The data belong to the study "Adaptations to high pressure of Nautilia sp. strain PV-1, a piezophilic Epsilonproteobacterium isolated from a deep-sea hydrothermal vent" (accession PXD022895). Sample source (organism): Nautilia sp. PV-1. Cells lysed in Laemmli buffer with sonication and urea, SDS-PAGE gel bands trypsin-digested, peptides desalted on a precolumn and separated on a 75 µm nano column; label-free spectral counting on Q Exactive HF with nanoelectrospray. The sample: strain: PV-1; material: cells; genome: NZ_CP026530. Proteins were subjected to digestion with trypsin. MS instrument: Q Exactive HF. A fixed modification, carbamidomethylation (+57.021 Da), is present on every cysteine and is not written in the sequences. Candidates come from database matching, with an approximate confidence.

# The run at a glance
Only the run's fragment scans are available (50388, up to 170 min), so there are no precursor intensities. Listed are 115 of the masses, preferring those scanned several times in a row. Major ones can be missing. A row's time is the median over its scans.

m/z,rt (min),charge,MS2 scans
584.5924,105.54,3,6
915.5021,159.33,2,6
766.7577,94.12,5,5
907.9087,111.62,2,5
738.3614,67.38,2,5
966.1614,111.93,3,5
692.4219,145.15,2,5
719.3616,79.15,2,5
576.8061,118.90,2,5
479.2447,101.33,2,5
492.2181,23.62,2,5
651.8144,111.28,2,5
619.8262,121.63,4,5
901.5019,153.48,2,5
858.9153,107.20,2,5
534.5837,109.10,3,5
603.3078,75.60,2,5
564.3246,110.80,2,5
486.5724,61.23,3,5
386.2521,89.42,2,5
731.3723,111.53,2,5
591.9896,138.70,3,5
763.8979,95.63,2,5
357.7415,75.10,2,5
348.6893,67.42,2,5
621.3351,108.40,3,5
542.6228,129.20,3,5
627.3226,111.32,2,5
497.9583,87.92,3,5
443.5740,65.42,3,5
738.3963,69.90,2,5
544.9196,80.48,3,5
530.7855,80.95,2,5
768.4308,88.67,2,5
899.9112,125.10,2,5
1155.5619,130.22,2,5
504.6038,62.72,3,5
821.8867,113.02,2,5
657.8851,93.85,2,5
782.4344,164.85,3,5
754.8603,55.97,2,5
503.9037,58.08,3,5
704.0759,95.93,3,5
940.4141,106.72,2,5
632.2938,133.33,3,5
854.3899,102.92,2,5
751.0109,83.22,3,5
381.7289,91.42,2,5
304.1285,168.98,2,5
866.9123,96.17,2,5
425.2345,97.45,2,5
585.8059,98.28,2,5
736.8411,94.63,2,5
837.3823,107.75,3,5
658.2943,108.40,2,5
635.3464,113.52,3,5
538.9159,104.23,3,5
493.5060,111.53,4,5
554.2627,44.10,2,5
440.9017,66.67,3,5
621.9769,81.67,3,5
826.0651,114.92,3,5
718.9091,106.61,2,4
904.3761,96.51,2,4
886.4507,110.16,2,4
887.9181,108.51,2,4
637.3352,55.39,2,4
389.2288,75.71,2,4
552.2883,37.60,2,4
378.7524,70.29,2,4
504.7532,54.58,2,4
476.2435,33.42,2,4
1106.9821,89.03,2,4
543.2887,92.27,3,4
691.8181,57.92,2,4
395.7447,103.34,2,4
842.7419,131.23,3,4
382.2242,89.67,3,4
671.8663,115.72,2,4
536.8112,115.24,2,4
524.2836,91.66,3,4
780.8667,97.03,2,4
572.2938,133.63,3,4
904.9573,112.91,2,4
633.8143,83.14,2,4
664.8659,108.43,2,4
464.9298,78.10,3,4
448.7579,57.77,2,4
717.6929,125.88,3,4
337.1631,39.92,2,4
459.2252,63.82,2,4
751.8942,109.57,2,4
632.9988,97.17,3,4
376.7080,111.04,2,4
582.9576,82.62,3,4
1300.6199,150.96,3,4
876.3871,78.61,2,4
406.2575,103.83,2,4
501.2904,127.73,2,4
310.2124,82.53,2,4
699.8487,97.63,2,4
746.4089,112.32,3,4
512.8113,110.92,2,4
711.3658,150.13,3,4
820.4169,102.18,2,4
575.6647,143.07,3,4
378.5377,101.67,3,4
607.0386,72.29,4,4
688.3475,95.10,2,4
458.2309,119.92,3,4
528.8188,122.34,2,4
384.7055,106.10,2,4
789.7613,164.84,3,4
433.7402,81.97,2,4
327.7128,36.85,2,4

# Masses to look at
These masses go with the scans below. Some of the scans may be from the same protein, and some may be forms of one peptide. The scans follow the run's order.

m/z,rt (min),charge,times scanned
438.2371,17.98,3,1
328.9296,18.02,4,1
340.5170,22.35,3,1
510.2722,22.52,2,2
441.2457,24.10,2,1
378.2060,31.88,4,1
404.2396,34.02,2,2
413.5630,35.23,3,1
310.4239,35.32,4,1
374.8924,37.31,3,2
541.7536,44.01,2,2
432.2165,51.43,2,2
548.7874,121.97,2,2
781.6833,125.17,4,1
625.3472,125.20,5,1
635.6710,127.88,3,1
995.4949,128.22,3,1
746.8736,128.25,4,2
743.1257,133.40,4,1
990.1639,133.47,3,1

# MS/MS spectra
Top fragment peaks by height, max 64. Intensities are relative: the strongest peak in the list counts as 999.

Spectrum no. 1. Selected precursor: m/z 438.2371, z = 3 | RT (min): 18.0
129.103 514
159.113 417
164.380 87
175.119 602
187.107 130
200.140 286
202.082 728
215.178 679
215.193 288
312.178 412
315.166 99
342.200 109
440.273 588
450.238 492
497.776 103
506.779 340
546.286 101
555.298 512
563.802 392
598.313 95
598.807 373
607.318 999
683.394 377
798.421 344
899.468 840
Fragment matches: 175.119 is y_1+ | 312.178 is y_2+ | 440.273 is y_3+ | 555.298 is y_4+ | 683.394 is y_5+ | 342.200 is y_5++ | 798.421 is y_6+ | 899.468 is y_7+ | 450.238 is y_7++ | 506.779 is y_8++ | 563.802 is y_9++ | 607.318 is y_10++ | 187.107 is b_2+ | 497.776 is y_8-H2O++ | 598.313 is y_10-H2O++ | 598.807 is y_10-NH3++ | 159.113 is a_2+ | 202.082 is int. SN | 315.166 is int. SNL
Likeliest peptide: VSNLTDKDKHR
Probability correct: 0.99
Other contenders: -
Source protein: 5-methyltetrahydropteroyltriglutamate--homocysteine methyltransferase (metE, B9L8D5, Nautilia profundicola)

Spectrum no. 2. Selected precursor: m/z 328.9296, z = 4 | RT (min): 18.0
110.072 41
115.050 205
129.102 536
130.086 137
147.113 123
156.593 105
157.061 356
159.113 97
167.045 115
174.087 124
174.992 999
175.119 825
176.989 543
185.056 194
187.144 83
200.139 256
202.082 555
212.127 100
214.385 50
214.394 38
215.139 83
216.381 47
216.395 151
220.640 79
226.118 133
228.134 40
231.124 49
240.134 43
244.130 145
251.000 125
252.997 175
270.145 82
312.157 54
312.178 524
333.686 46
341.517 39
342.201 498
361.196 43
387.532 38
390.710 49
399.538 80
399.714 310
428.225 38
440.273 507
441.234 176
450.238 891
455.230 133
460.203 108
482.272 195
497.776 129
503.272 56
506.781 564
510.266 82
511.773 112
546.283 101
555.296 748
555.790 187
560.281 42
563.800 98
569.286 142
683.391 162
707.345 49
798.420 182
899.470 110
Same neutral mass as scan 1, at another charge and at about the same time. Shared peaks include scan 1's y_4+, y_5+, y_5++, y_6+, y_7+, y_7++, y_8++ and y_9++.
Fragment matches: 175.119 is y_1+ | 312.178 is y_2+ | 156.593 is y_2++ | 440.273 is y_3+ | 220.640 is y_3++ | 555.296 is y_4+ | 683.391 is y_5+ | 342.201 is y_5++ | 798.420 is y_6+ | 399.714 is y_6++ | 899.470 is y_7+ | 450.238 is y_7++ | 506.781 is y_8++ | 563.800 is y_9++ | 212.127 is y_3-NH3++ | 333.686 is y_5-NH3++ | 390.710 is y_6-H2O++ | 441.234 is y_7-H2O++ | 497.776 is y_8-H2O++ | 159.113 is a_2+ | 174.087 is int. SN-CO | 187.144 is int. LT-CO | 200.139 is int. NL-CO | 202.082 is int. SN | 215.139 is int. LT | 228.134 is int. NL | 244.130 is int. DK | 460.203 is int. TDKD | 110.072 is immonium H
Likeliest peptide: VSNLTDKDKHR
Probability correct: 0.99
Other contenders: -
Source protein: 5-methyltetrahydropteroyltriglutamate--homocysteine methyltransferase (metE, B9L8D5, Nautilia profundicola)

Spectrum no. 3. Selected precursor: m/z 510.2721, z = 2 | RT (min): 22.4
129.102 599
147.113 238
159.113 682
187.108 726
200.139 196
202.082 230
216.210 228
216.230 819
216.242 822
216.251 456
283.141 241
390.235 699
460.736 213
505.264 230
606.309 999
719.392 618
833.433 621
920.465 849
Relative to scan 2, the neutral mass is about 293.16 Da lighter. Moved by the same mass: scan 2's y_3+ to 147.113 (y_1+ here), y_5+ to 390.235 (y_3+ here), y_6+ to 505.264 (y_4+ here), y_7+ to 606.309 (y_5+ here).
Fragment matches: 147.113 is y_1+ | 390.235 is y_3+ | 505.264 is y_4+ | 606.309 is y_5+ | 719.392 is y_6+ | 833.433 is y_7+ | 920.465 is y_8+ | 460.736 is y_8++ | 187.108 is b_2+ | 129.102 is y_1-H2O+ | 283.141 is b_3-H2O+ | 159.113 is a_2+ | 202.082 is int. SN
Likeliest peptide: VSNLTDKDK
Probability correct: 0.99
Other contenders: -
Source protein: 5-methyltetrahydropteroyltriglutamate--homocysteine methyltransferase (metE, B9L8D5, Nautilia profundicola)

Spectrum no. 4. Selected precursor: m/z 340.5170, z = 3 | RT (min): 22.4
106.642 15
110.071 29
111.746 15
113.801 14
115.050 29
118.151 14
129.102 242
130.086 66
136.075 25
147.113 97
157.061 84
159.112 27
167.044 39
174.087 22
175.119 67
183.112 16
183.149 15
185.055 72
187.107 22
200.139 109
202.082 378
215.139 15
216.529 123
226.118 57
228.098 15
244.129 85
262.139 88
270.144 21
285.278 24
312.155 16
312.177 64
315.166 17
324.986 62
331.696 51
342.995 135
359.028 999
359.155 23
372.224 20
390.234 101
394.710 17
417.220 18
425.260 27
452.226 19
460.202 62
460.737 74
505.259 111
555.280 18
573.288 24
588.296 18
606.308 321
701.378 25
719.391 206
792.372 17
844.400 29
Same neutral mass as scan 3, at another charge and at about the same time. Recurring here: that scan's b_2+, y_1+, y_3+, y_4+, y_5+, y_6+ and y_8++.
Fragment matches: 147.113 is y_1+ | 262.139 is y_2+ | 390.234 is y_3+ | 505.259 is y_4+ | 606.308 is y_5+ | 719.391 is y_6+ | 417.220 is y_7++ | 460.737 is y_8++ | 187.107 is b_2+ | 129.102 is y_1-H2O+ | 130.086 is y_1-NH3+ | 244.129 is y_2-H2O+ | 372.224 is y_3-H2O+ | 588.296 is y_5-H2O+ | 701.378 is y_6-H2O+ | 452.226 is y_8-NH3++ | 159.112 is a_2+ | 315.166 is int. SNL | 359.155 is int. DKD | 460.202 is int. TDKD
Likeliest peptide: VSNLTDKDK
Probability correct: 0.99
Other contenders: -
Source protein: 5-methyltetrahydropteroyltriglutamate--homocysteine methyltransferase (metE, B9L8D5, Nautilia profundicola)

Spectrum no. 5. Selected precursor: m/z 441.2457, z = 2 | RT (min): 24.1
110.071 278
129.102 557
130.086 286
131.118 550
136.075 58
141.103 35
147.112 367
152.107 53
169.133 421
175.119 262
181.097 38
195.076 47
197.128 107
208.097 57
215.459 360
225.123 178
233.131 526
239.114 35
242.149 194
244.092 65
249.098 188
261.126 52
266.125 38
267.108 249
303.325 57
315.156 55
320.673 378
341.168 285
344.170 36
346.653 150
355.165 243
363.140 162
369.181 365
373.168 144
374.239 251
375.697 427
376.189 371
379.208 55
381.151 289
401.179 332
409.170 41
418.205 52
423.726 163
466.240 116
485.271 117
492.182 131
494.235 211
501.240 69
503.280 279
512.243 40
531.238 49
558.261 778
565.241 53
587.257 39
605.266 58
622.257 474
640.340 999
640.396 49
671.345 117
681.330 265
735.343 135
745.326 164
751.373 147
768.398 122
Fragment matches: 147.112 is y_1+ | 374.239 is y_3+ | 503.280 is y_4+ | 640.340 is y_5+ | 320.673 is y_5++ | 768.398 is y_6+ | 242.149 is b_2+ | 379.208 is b_3+ | 129.102 is y_1-H2O+ | 130.086 is y_1-NH3+ | 485.271 is y_4-H2O+ | 751.373 is y_6-NH3+ | 375.697 is y_6-H2O++ | 376.189 is y_6-NH3++ | 225.123 is b_2-NH3+ | 605.266 is b_5-NH3+ | 363.140 is int. HEN-H2O | 381.151 is int. HEN | 494.235 is int. HENL | 110.071 is immonium H
Likeliest peptide: LQHENLK
Probability correct: 0.85
Other contenders: something unlisted, probability 0.15
Source protein: 5-methyltetrahydropteroyltriglutamate--homocysteine methyltransferase (metE, B9L8D5, Nautilia profundicola)
Probable co-eluting peptide: M[+15.9949]LGM[+15.9949]QDR (2+), giving 175.119 is y_1+ | 261.126 is b_2+ | 418.205 is y_3+ | 565.241 is y_4+ | 622.257 is y_5+ | 735.343 is y_6+

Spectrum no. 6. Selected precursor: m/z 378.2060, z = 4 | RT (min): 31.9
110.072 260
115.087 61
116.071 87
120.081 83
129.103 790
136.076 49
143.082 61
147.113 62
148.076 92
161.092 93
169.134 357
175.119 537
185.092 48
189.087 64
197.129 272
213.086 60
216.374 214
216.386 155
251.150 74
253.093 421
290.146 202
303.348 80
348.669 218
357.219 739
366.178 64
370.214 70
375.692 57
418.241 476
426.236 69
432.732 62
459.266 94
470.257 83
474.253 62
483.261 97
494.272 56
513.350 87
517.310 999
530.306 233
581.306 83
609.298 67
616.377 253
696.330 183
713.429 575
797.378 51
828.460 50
Fragment matches: 175.119 is y_1+ | 290.146 is y_2+ | 418.241 is y_3+ | 517.310 is y_4+ | 616.377 is y_5+ | 713.429 is y_6+ | 357.219 is y_6++ | 828.460 is y_7+ | 483.261 is y_8++ | 470.257 is y_12+++ | 189.087 is b_2+ | 797.378 is b_7+ | 474.253 is y_8-H2O++ | 161.092 is a_2+ | 169.134 is int. PV-CO | 185.092 is int. DP-CO | 197.129 is int. PV | 213.086 is int. DP | 251.150 is int. IH | 253.093 is int. HD | 366.178 is int. IHD | 494.272 is int. DKIH | 110.072 is immonium H
Likeliest peptide: TSDKIHDPVVKDR
Probability correct: 0.99
Other contenders: -
Source protein: 5-methyltetrahydropteroyltriglutamate--homocysteine methyltransferase (metE, B9L8D5, Nautilia profundicola)

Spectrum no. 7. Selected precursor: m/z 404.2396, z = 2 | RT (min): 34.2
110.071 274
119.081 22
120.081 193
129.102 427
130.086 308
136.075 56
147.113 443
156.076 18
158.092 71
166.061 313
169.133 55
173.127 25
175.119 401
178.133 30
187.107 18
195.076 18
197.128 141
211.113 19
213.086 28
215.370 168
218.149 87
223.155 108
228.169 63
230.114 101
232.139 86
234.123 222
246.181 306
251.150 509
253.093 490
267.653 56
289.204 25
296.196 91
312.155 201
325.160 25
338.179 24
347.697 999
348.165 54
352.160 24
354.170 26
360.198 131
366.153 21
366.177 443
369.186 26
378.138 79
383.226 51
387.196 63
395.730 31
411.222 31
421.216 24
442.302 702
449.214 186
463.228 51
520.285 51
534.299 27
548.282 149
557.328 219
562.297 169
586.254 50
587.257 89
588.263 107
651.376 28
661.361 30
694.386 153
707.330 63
Fragment matches: 147.113 is y_1+ | 246.181 is y_2+ | 442.302 is y_4+ | 557.328 is y_5+ | 694.386 is y_6+ | 347.697 is y_6++ | 251.150 is b_2+ | 366.177 is b_3+ | 463.228 is b_4+ | 562.297 is b_5+ | 661.361 is b_6+ | 129.102 is y_1-H2O+ | 130.086 is y_1-NH3+ | 228.169 is y_2-H2O+ | 348.165 is b_3-H2O+ | 223.155 is a_2+ | 338.179 is a_3+ | 534.299 is a_5+ | 395.730 is prec-NH3++ | 169.133 is int. PV-CO | 197.128 is int. PV | 213.086 is int. DP | 253.093 is int. HD | 296.196 is int. PVV | 312.155 is int. DPV | 411.222 is int. DPVV | 449.214 is int. HDPV | 110.071 is immonium H
Likeliest peptide: IHDPVVK
Probability correct: 0.99
Other contenders: -
Source protein: 5-methyltetrahydropteroyltriglutamate--homocysteine methyltransferase (metE, B9L8D5, Nautilia profundicola)

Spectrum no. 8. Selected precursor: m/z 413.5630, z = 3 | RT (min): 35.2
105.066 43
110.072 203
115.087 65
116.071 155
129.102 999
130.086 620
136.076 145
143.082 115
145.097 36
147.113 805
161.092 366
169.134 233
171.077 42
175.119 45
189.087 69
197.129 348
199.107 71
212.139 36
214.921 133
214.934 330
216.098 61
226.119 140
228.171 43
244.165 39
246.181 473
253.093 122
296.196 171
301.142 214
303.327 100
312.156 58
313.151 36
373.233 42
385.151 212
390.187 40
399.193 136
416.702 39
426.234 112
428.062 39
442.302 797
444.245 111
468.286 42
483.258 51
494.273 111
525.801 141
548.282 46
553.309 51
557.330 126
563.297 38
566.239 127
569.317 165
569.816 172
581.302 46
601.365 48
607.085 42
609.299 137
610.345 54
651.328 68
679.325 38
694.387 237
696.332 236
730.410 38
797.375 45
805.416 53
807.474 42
Compared with scan 6, this peptide measures about 271.13 Da lighter. Recurring here: scan 6's b_2+ and b_7+. Shifted by that mass: scan 6's y_3+ to 147.113 (y_1+ here), y_4+ to 246.181 (y_2+ here), y_6+ to 442.302 (y_4+ here), y_7+ to 557.330 (y_5+ here).
Fragment matches: 147.113 is y_1+ | 246.181 is y_2+ | 442.302 is y_4+ | 557.330 is y_5+ | 694.387 is y_6+ | 807.474 is y_7+ | 468.286 is y_8++ | 525.801 is y_9++ | 569.317 is y_10++ | 189.087 is b_2+ | 797.375 is b_7+ | 399.193 is b_7++ | 129.102 is y_1-H2O+ | 130.086 is y_1-NH3+ | 228.171 is y_2-H2O+ | 171.077 is b_2-H2O+ | 390.187 is b_7-H2O++ | 161.092 is a_2+ | 169.134 is int. PV-CO | 197.129 is int. PV | 253.093 is int. HD | 296.196 is int. PVV | 312.156 is int. DPV | 444.245 is int. SDKI | 494.273 is int. DKIH | 110.072 is immonium H | 569.816 is y_10++ M+1
Likeliest peptide: TSDKIHDPVVK
Probability correct: 0.99
Other contenders: -
Source protein: 5-methyltetrahydropteroyltriglutamate--homocysteine methyltransferase (metE, B9L8D5, Nautilia profundicola)

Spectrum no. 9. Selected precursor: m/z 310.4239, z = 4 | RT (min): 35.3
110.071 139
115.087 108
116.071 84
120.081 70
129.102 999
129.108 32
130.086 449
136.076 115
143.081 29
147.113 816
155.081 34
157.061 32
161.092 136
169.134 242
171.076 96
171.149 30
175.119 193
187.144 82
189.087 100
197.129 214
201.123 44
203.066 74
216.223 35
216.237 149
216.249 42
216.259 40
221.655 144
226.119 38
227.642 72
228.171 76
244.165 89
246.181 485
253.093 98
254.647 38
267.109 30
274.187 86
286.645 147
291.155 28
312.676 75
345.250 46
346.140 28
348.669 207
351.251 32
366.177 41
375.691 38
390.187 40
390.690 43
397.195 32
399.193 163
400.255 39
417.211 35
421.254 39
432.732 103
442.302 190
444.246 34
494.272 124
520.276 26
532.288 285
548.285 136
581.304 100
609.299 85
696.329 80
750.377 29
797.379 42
Same neutral mass as scan 8, in a different charge state and at about the same time. Shared peaks include that scan's b_2+, b_7+, b_7++, y_1+, y_2+ and y_4+.
Fragment matches: 147.113 is y_1+ | 246.181 is y_2+ | 345.250 is y_3+ | 442.302 is y_4+ | 221.655 is y_4++ | 189.087 is b_2+ | 797.379 is b_7+ | 399.193 is b_7++ | 129.102 is y_1-H2O+ | 130.086 is y_1-NH3+ | 228.171 is y_2-H2O+ | 171.076 is b_2-H2O+ | 390.187 is b_7-H2O++ | 161.092 is a_2+ | 366.177 is int. IHD | 444.246 is int. SDKI | 494.272 is int. DKIH | 110.071 is immonium H
Likeliest peptide: TSDKIHDPVVK
Probability correct: 0.99
Other contenders: -
Source protein: 5-methyltetrahydropteroyltriglutamate--homocysteine methyltransferase (metE, B9L8D5, Nautilia profundicola)

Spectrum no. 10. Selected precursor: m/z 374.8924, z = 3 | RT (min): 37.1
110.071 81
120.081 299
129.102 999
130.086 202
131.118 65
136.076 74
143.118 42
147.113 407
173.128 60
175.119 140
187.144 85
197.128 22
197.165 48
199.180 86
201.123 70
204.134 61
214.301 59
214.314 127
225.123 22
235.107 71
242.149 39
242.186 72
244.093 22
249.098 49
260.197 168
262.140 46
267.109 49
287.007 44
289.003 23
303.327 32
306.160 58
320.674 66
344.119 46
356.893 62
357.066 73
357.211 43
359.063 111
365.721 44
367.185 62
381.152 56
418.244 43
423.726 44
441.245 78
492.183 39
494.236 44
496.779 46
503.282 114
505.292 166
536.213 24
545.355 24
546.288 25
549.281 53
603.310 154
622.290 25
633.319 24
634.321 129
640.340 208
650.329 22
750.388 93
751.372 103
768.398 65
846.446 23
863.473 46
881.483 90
Relative to scan 5, the neutral mass is about 241.18 Da heavier. The peaks in common include that scan's y_1+, y_4+, y_5+, y_5++ and y_6+.
Fragment matches: 147.113 is y_1+ | 260.197 is y_2+ | 503.282 is y_4+ | 640.340 is y_5+ | 320.674 is y_5++ | 768.398 is y_6+ | 881.483 is y_7+ | 441.245 is y_7++ | 505.292 is y_8++ | 242.186 is b_2+ | 863.473 is b_7+ | 129.102 is y_1-H2O+ | 130.086 is y_1-NH3+ | 357.211 is y_3-NH3+ | 750.388 is y_6-H2O+ | 751.372 is y_6-NH3+ | 496.779 is y_8-NH3++ | 846.446 is b_7-NH3+ | 423.726 is b_7-NH3++ | 381.152 is int. HEN | 494.236 is int. HENL | 110.071 is immonium H
Likeliest peptide: IKLQHENLK
Probability correct: 0.99
Other contenders: -
Source protein: 5-methyltetrahydropteroyltriglutamate--homocysteine methyltransferase (metE, B9L8D5, Nautilia profundicola)

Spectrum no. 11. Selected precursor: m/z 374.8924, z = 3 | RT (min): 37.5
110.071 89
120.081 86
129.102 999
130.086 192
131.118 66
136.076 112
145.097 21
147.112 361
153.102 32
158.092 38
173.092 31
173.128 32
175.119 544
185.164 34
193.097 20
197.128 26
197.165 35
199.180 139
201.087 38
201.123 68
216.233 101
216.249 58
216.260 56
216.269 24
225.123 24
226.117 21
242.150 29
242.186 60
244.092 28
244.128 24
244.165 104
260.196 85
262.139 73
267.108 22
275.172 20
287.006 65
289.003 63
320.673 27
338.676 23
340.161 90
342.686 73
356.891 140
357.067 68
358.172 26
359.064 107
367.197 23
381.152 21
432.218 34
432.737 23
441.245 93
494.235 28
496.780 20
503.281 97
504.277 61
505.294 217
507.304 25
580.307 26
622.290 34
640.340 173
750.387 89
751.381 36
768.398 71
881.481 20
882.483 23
Same precursor as scan 10 and at about the same time. Recurring here: scan 10's y_2+, y_4+, y_5+, y_5++, y_6+, y_7+, y_7++ and y_8++.
Fragment matches: 147.112 is y_1+ | 260.196 is y_2+ | 503.281 is y_4+ | 640.340 is y_5+ | 320.673 is y_5++ | 768.398 is y_6+ | 881.481 is y_7+ | 441.245 is y_7++ | 505.294 is y_8++ | 242.186 is b_2+ | 129.102 is y_1-H2O+ | 130.086 is y_1-NH3+ | 750.387 is y_6-H2O+ | 496.780 is y_8-NH3++ | 381.152 is int. HEN | 494.235 is int. HENL | 507.304 is int. KLQH | 110.071 is immonium H
Likeliest peptide: IKLQHENLK
Probability correct: 0.99
Other contenders: -
Source protein: 5-methyltetrahydropteroyltriglutamate--homocysteine methyltransferase (metE, B9L8D5, Nautilia profundicola)

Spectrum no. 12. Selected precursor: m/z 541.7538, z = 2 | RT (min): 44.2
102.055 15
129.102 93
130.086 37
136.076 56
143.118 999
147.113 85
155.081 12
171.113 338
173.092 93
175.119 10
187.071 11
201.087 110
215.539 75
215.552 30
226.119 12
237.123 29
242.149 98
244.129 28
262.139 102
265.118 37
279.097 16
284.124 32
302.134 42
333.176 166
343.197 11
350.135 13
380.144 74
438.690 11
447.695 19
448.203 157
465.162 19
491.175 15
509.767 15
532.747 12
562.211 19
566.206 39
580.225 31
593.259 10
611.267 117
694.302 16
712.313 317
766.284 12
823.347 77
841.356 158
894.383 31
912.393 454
Fragment matches: 147.113 is y_1+ | 262.139 is y_2+ | 333.176 is y_3+ | 448.203 is y_4+ | 611.267 is y_5+ | 712.313 is y_6+ | 841.356 is y_7+ | 912.393 is y_8+ | 171.113 is b_2+ | 242.149 is b_3+ | 129.102 is y_1-H2O+ | 130.086 is y_1-NH3+ | 244.129 is y_2-H2O+ | 593.259 is y_5-H2O+ | 694.302 is y_6-H2O+ | 823.347 is y_7-H2O+ | 894.383 is y_8-H2O+ | 447.695 is y_8-H2O++ | 143.118 is a_2+ | 532.747 is prec-H2O++ | 173.092 is int. AE-CO | 187.071 is int. DA | 201.087 is int. AE | 237.123 is int. TY-CO | 265.118 is int. TY | 279.097 is int. YD | 284.124 is int. AET-H2O | 302.134 is int. AET | 350.135 is int. YDA | 380.144 is int. TYD | 465.162 is int. YDAD | 102.055 is immonium E | 136.076 is immonium Y
Likeliest peptide: GIAETYDADK
Probability correct: 0.99
Other contenders: -
Source protein: 5-methyltetrahydropteroyltriglutamate--homocysteine methyltransferase (metE, B9L8D5, Nautilia profundicola)

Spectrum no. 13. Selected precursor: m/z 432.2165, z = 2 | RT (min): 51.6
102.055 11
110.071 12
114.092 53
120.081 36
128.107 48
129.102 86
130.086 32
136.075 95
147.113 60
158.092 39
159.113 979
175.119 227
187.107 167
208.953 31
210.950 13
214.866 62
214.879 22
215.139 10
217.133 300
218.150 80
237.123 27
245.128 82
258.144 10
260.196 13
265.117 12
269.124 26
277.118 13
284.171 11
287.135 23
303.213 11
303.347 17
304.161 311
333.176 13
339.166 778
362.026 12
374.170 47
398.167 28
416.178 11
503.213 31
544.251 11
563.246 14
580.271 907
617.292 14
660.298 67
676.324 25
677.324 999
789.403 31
Fragment matches: 175.119 is y_1+ | 304.161 is y_2+ | 580.271 is y_4+ | 677.324 is y_5+ | 339.166 is y_5++ | 187.107 is b_2+ | 158.092 is y_1-NH3+ | 287.135 is y_2-NH3+ | 416.178 is y_3-NH3+ | 563.246 is y_4-NH3+ | 660.298 is y_5-NH3+ | 159.113 is a_2+ | 217.133 is int. PF-CO | 245.128 is int. PF | 277.118 is int. FE | 374.170 is int. PFE | 503.213 is int. PFEE | 102.055 is immonium E | 120.081 is immonium F
Likeliest peptide: SVPFEER
Probability correct: 0.60
Other contenders: something unlisted, probability 0.40
Source protein: 5-methyltetrahydropteroyltriglutamate--homocysteine methyltransferase (metE, B9L8D5, Nautilia profundicola), if the peptide is right

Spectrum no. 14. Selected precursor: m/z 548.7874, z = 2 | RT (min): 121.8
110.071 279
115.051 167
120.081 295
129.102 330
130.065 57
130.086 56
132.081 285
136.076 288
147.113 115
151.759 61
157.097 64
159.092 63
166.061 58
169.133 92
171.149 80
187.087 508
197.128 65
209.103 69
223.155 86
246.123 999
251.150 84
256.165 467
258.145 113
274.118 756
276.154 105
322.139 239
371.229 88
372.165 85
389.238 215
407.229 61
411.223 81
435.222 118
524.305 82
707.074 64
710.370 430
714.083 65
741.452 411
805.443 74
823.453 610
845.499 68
Fragment matches: 147.113 is y_1+ | 276.154 is y_2+ | 389.238 is y_3+ | 710.370 is y_6+ | 823.453 is y_7+ | 274.118 is b_2+ | 129.102 is y_1-H2O+ | 130.086 is y_1-NH3+ | 258.145 is y_2-H2O+ | 371.229 is y_3-H2O+ | 805.443 is y_7-H2O+ | 246.123 is a_2+ | 322.139 is int. SYA | 435.222 is int. ISYA | 136.076 is immonium Y | 159.092 is immonium W
Likeliest peptide: SWISYALEK
Probability correct: 0.99
Other contenders: -
Source protein: 5-methyltetrahydropteroyltriglutamate--homocysteine methyltransferase (metE, B9L8D5, Nautilia profundicola)

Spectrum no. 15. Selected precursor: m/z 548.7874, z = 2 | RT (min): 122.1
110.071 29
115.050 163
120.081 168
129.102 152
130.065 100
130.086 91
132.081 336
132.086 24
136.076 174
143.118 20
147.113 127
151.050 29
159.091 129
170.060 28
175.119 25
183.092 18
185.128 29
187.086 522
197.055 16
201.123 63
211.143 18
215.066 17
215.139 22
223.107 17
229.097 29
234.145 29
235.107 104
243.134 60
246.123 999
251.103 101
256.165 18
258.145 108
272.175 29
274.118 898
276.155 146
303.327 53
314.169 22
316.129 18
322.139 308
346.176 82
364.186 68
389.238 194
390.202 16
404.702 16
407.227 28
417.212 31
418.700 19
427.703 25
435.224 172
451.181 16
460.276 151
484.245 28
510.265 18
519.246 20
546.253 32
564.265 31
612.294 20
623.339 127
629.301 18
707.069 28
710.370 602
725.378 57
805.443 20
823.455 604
Same precursor as scan 14 and at about the same time. Recurring here: scan 14's b_2+, y_1+, y_2+, y_3+, y_6+ and y_7+.
Fragment matches: 147.113 is y_1+ | 276.155 is y_2+ | 389.238 is y_3+ | 460.276 is y_4+ | 623.339 is y_5+ | 710.370 is y_6+ | 823.455 is y_7+ | 274.118 is b_2+ | 129.102 is y_1-H2O+ | 130.086 is y_1-NH3+ | 258.145 is y_2-H2O+ | 805.443 is y_7-H2O+ | 246.123 is a_2+ | 185.128 is int. AL | 201.123 is int. IS | 215.139 is int. LE-CO | 223.107 is int. SY-CO | 235.107 is int. YA | 243.134 is int. LE | 251.103 is int. SY | 314.169 is int. ALE | 322.139 is int. SYA | 346.176 is int. ISY-H2O | 364.186 is int. ISY | 435.224 is int. ISYA | 136.076 is immonium Y | 159.091 is immonium W
Likeliest peptide: SWISYALEK
Probability correct: 0.99
Other contenders: -
Source protein: 5-methyltetrahydropteroyltriglutamate--homocysteine methyltransferase (metE, B9L8D5, Nautilia profundicola)

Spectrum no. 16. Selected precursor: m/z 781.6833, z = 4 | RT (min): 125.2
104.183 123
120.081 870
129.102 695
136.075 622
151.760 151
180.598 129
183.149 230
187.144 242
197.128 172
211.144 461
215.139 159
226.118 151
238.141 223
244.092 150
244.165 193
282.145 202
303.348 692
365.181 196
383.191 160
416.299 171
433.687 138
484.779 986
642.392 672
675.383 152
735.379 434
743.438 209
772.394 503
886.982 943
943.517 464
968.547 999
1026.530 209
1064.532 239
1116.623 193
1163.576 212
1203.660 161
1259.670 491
Fragment matches: 416.299 is y_3+ | 642.392 is y_5+ | 743.438 is y_6+ | 968.547 is y_8+ | 484.779 is y_8++ | 1259.670 is y_11+ | 886.982 is y_16++ | 943.517 is y_17++ | 735.379 is b_6+ | 1026.530 is b_8+ | 675.383 is b_11++ | 129.102 is y_1-H2O+ | 183.149 is int. PI-CO | 187.144 is int. TI-CO | 197.128 is int. TI-H2O | 211.144 is int. PI | 215.139 is int. TI | 226.118 is int. PQ | 244.092 is int. EN | 120.081 is immonium F | 136.075 is immonium Y
Likeliest peptide: LQHENLKYPILPTTTIGSFPQTPELRK via the M+2 peak
Probability correct: 0.90
Other contenders: -
Source protein: 5-methyltetrahydropteroyltriglutamate--homocysteine methyltransferase (metE, B9L8D5, Nautilia profundicola)

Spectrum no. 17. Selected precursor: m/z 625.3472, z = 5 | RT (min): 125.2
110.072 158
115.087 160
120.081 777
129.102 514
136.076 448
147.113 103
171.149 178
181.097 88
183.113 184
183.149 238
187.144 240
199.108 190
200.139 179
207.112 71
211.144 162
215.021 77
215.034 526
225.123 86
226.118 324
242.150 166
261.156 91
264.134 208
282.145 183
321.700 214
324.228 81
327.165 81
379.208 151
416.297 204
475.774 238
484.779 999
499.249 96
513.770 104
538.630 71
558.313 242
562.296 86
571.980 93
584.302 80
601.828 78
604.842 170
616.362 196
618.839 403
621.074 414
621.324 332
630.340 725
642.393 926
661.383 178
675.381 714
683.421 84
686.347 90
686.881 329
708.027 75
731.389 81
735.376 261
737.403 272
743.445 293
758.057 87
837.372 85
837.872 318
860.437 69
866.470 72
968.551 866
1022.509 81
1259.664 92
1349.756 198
Fragment matches: 147.113 is y_1+ | 416.297 is y_3+ | 642.393 is y_5+ | 321.700 is y_5++ | 743.445 is y_6+ | 968.551 is y_8+ | 484.779 is y_8++ | 558.313 is y_9++ | 601.828 is y_10++ | 1259.664 is y_11+ | 630.340 is y_11++ | 686.881 is y_12++ | 737.403 is y_13++ | 242.150 is b_2+ | 379.208 is b_3+ | 735.376 is b_6+ | 513.770 is b_8++ | 562.296 is b_9++ | 618.839 is b_10++ | 1349.756 is b_11+ | 675.381 is b_11++ | 129.102 is y_1-H2O+ | 200.139 is y_3-NH3++ | 475.774 is y_8-H2O++ | 225.123 is b_2-NH3+ | 866.470 is b_15-H2O++ | 181.097 is int. PT-H2O | 183.149 is int. PI-CO | 199.108 is int. PT | 211.144 is int. PI | 226.118 is int. PQ | 324.228 is int. PIL | 327.165 is int. PQT | 110.072 is immonium H | 120.081 is immonium F | 136.076 is immonium Y
Likeliest peptide: LQHENLKYPILPTTTIGSFPQTPELRK via the M+1 peak
Probability correct: 0.99
Other contenders: -
Source protein: 5-methyltetrahydropteroyltriglutamate--homocysteine methyltransferase (metE, B9L8D5, Nautilia profundicola)

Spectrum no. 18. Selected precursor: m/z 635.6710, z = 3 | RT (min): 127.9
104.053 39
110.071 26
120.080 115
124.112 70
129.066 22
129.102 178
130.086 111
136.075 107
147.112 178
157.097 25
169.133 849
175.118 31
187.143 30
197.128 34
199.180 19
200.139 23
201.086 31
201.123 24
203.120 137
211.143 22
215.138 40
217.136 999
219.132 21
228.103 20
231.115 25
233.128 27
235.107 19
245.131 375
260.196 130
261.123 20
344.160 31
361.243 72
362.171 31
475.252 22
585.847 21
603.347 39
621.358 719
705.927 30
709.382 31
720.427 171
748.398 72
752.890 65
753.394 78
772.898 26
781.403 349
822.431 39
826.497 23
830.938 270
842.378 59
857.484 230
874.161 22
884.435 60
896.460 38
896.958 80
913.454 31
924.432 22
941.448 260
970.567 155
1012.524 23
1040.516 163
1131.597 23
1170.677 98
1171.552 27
Fragment matches: 147.112 is y_1+ | 260.196 is y_2+ | 361.243 is y_3+ | 621.358 is y_5+ | 720.427 is y_6+ | 857.484 is y_7+ | 970.567 is y_8+ | 1170.677 is y_10+ | 585.847 is y_10++ | 709.382 is y_12++ | 752.890 is y_13++ | 781.403 is y_14++ | 830.938 is y_15++ | 896.460 is y_16++ | 245.131 is b_2+ | 129.102 is y_1-H2O+ | 130.086 is y_1-NH3+ | 603.347 is y_5-H2O+ | 822.431 is y_15-NH3++ | 217.136 is a_2+ | 157.097 is int. VG | 169.133 is int. VP-CO | 187.143 is int. TL-CO | 197.128 is int. VP | 201.123 is int. SL | 203.120 is int. MV-CO | 215.138 is int. TL | 231.115 is int. MV | 233.128 is int. PY-CO | 261.123 is int. PY | 344.160 is int. PYT-H2O | 362.171 is int. PYT | 475.252 is int. PYTL | 104.053 is immonium M | 110.071 is immonium H | 136.075 is immonium Y | 753.394 is y_13++ M+1 | 896.958 is y_16++ M+1
Likeliest peptide: IMVGSSCSLLHVPYTLK
Probability correct: 0.99
Other contenders: -
Source protein: 5-methyltetrahydropteroyltriglutamate--homocysteine methyltransferase (metE, B9L8D5, Nautilia profundicola)

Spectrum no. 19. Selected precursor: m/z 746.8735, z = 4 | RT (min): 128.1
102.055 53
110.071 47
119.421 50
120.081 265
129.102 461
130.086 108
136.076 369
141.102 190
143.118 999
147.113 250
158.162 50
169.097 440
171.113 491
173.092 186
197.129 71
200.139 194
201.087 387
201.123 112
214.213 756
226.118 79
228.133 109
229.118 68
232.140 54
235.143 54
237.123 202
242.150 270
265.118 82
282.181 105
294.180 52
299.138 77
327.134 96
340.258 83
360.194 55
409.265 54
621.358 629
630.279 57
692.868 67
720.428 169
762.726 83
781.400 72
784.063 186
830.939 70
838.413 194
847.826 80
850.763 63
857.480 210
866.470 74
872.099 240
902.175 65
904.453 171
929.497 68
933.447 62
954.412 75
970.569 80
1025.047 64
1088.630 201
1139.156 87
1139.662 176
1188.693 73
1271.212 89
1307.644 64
Against scan 18, this peptide measures about 1079.47 Da heavier. Recurring here: that scan's y_1+, y_5+, y_6+, y_7+, y_8+, y_14++ and y_15++.
Fragment matches: 147.113 is y_1+ | 621.358 is y_5+ | 720.428 is y_6+ | 857.480 is y_7+ | 970.569 is y_8+ | 781.400 is y_14++ | 830.939 is y_15++ | 904.453 is y_16++ | 1025.047 is y_18++ | 784.063 is y_21+++ | 838.413 is y_22+++ | 1307.644 is y_23++ | 872.099 is y_23+++ | 171.113 is b_2+ | 242.150 is b_3+ | 129.102 is y_1-H2O+ | 130.086 is y_1-NH3+ | 143.118 is a_2+ | 173.092 is int. AE-CO | 197.129 is int. VP | 201.087 is int. AE | 201.123 is int. SL | 237.123 is int. TY-CO | 265.118 is int. TY | 360.194 is int. IM[+15.9949]V | 102.055 is immonium E | 110.071 is immonium H | 136.076 is immonium Y
Likeliest peptide: GIAETYDADKIM[+15.9949]VGSSCSLLHVPYTLK
Probability correct: 0.99
Other contenders: -
Source protein: 5-methyltetrahydropteroyltriglutamate--homocysteine methyltransferase (metE, B9L8D5, Nautilia profundicola)

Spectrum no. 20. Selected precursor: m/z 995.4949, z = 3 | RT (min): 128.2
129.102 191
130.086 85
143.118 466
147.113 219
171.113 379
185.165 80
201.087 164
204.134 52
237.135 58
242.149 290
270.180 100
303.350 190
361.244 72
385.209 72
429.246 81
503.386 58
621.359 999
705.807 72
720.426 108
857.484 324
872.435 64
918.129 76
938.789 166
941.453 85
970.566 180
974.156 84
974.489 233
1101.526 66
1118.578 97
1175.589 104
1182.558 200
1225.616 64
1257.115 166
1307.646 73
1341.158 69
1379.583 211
The same neutral mass as scan 19, at another charge and at about the same time. The peaks in common include scan 19's b_2+, b_3+, y_1+, y_5+, y_6+, y_7+, y_8+ and y_23++.
Fragment matches: 147.113 is y_1+ | 361.244 is y_3+ | 621.359 is y_5+ | 720.426 is y_6+ | 857.484 is y_7+ | 429.246 is y_7++ | 970.566 is y_8+ | 1175.589 is y_21++ | 1257.115 is y_22++ | 1307.646 is y_23++ | 938.789 is y_25+++ | 171.113 is b_2+ | 242.149 is b_3+ | 1182.558 is b_22++ | 129.102 is y_1-H2O+ | 130.086 is y_1-NH3+ | 143.118 is a_2+ | 974.156 is prec-CH4SO+++ | 201.087 is int. AE | 237.135 is int. HV | 974.489 is prec-CH4SO+++ M+1
Likeliest peptide: GIAETYDADKIM[+15.9949]VGSSCSLLHVPYTLK
Probability correct: 0.90
Other contenders: -
Source protein: 5-methyltetrahydropteroyltriglutamate--homocysteine methyltransferase (metE, B9L8D5, Nautilia profundicola)

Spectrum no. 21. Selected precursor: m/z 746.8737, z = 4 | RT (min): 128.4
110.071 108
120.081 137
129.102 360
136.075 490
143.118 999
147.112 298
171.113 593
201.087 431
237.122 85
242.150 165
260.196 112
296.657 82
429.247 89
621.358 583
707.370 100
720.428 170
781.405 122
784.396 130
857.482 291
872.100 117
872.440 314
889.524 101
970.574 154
Same precursor as scan 19 and at about the same time. Shared peaks include scan 19's b_3+, y_1+, y_5+, y_6+, y_7+, y_8+, y_14++ and y_23+++.
Fragment matches: 147.112 is y_1+ | 260.196 is y_2+ | 621.358 is y_5+ | 720.428 is y_6+ | 857.482 is y_7+ | 429.247 is y_7++ | 970.574 is y_8+ | 781.405 is y_14++ | 872.100 is y_23+++ | 171.113 is b_2+ | 242.150 is b_3+ | 129.102 is y_1-H2O+ | 143.118 is a_2+ | 201.087 is int. AE | 110.071 is immonium H | 136.075 is immonium Y | 872.440 is y_23+++ M+1
Likeliest peptide: GIAETYDADKIM[+15.9949]VGSSCSLLHVPYTLK
Probability correct: 0.90
Other contenders: -
Source protein: 5-methyltetrahydropteroyltriglutamate--homocysteine methyltransferase (metE, B9L8D5, Nautilia profundicola)

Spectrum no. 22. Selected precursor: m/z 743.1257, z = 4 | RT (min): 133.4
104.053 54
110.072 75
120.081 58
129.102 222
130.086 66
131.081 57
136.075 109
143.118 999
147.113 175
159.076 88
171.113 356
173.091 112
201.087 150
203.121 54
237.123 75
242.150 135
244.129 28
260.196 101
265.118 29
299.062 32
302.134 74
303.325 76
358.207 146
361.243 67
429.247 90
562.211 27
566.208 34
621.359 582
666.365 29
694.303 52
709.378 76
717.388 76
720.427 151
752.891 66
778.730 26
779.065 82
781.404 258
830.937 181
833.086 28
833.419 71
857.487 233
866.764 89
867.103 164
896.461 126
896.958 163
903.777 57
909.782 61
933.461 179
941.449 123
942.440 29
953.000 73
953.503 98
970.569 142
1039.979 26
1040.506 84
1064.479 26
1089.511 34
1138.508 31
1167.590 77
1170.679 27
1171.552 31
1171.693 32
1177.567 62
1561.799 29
Fragment matches: 147.113 is y_1+ | 260.196 is y_2+ | 361.243 is y_3+ | 621.359 is y_5+ | 720.427 is y_6+ | 857.487 is y_7+ | 429.247 is y_7++ | 970.569 is y_8+ | 1170.679 is y_10+ | 709.378 is y_12++ | 752.891 is y_13++ | 1561.799 is y_14+ | 781.404 is y_14++ | 830.937 is y_15++ | 896.461 is y_16++ | 953.000 is y_17++ | 1167.590 is y_21++ | 778.730 is y_21+++ | 833.086 is y_22+++ | 866.764 is y_23+++ | 909.782 is y_24+++ | 933.461 is y_25+++ | 171.113 is b_2+ | 242.150 is b_3+ | 1064.479 is b_10+ | 1177.567 is b_11+ | 129.102 is y_1-H2O+ | 130.086 is y_1-NH3+ | 143.118 is a_2+ | 173.091 is int. AE-CO | 201.087 is int. AE | 237.123 is int. TY-CO | 244.129 is int. DK | 265.118 is int. TY | 302.134 is int. AET | 104.053 is immonium M | 110.072 is immonium H | 136.075 is immonium Y | 779.065 is y_21+++ M+1 | 833.419 is y_22+++ M+1 | 867.103 is y_23+++ M+1 | 896.958 is y_16++ M+1 | 953.503 is y_17++ M+1
Likeliest peptide: GIAETYDADKIMVGSSCSLLHVPYTLK via the M+1 peak
Probability correct: 0.99
Other contenders: -
Source protein: 5-methyltetrahydropteroyltriglutamate--homocysteine methyltransferase (metE, B9L8D5, Nautilia profundicola)

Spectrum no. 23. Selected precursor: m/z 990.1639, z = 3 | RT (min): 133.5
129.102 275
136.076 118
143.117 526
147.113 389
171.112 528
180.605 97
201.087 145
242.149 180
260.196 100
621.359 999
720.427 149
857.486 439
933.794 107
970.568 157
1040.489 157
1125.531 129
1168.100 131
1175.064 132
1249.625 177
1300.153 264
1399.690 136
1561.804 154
Against scan 20, the neutral mass is about 15.99 Da lighter. Recurring here: that scan's b_2+, b_3+, y_1+, y_5+, y_6+, y_7+ and y_8+.
Fragment matches: 147.113 is y_1+ | 260.196 is y_2+ | 621.359 is y_5+ | 720.427 is y_6+ | 857.486 is y_7+ | 970.568 is y_8+ | 1561.804 is y_14+ | 1399.690 is y_25++ | 171.112 is b_2+ | 242.149 is b_3+ | 129.102 is y_1-H2O+ | 143.117 is a_2+ | 201.087 is int. AE | 136.076 is immonium Y
Likeliest peptide: GIAETYDADKIMVGSSCSLLHVPYTLK
Probability correct: 0.90
Other contenders: -
Source protein: 5-methyltetrahydropteroyltriglutamate--homocysteine methyltransferase (metE, B9L8D5, Nautilia profundicola)

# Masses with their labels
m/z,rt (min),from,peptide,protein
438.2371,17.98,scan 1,VSNLTDKDKHR,metE
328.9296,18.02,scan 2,VSNLTDKDKHR,metE
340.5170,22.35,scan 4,VSNLTDKDK,metE
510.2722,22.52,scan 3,VSNLTDKDK,metE
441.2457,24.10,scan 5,LQHENLK,metE
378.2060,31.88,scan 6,TSDKIHDPVVKDR,metE
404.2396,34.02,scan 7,IHDPVVK,metE
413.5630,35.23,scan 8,TSDKIHDPVVK,metE
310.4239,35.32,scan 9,TSDKIHDPVVK,metE
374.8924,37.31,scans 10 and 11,IKLQHENLK,metE
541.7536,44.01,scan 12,GIAETYDADK,metE
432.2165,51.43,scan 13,SVPFEER (uncertain),"metE, if the peptide is right"
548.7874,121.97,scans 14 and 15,SWISYALEK,metE
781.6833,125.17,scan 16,LQHENLKYPILPTTTIGSFPQTPELRK via the M+2 peak,metE
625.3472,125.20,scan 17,LQHENLKYPILPTTTIGSFPQTPELRK via the M+1 peak,metE
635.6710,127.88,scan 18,IMVGSSCSLLHVPYTLK,metE
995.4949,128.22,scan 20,GIAETYDADKIM[+15.9949]VGSSCSLLHVPYTLK,metE
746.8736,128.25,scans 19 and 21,GIAETYDADKIM[+15.9949]VGSSCSLLHVPYTLK,metE
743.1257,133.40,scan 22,GIAETYDADKIMVGSSCSLLHVPYTLK via the M+1 peak,metE
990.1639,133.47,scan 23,GIAETYDADKIMVGSSCSLLHVPYTLK,metE

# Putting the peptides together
- Scans 1, 2, 3, 4, 5, 6, 7, 8, 9, 10, 11, 12, 14, 15, 16, 17, 18, 19, 20, 21, 22 and 23: 12 peptides of 5-methyltetrahydropteroyltriglutamate--homocysteine methyltransferase (metE, B9L8D5, Nautilia profundicola). These scans cover residues 298-324, 335-343, 379-402 and 410-438 of its 751 residues. Scan 13 may belong here too.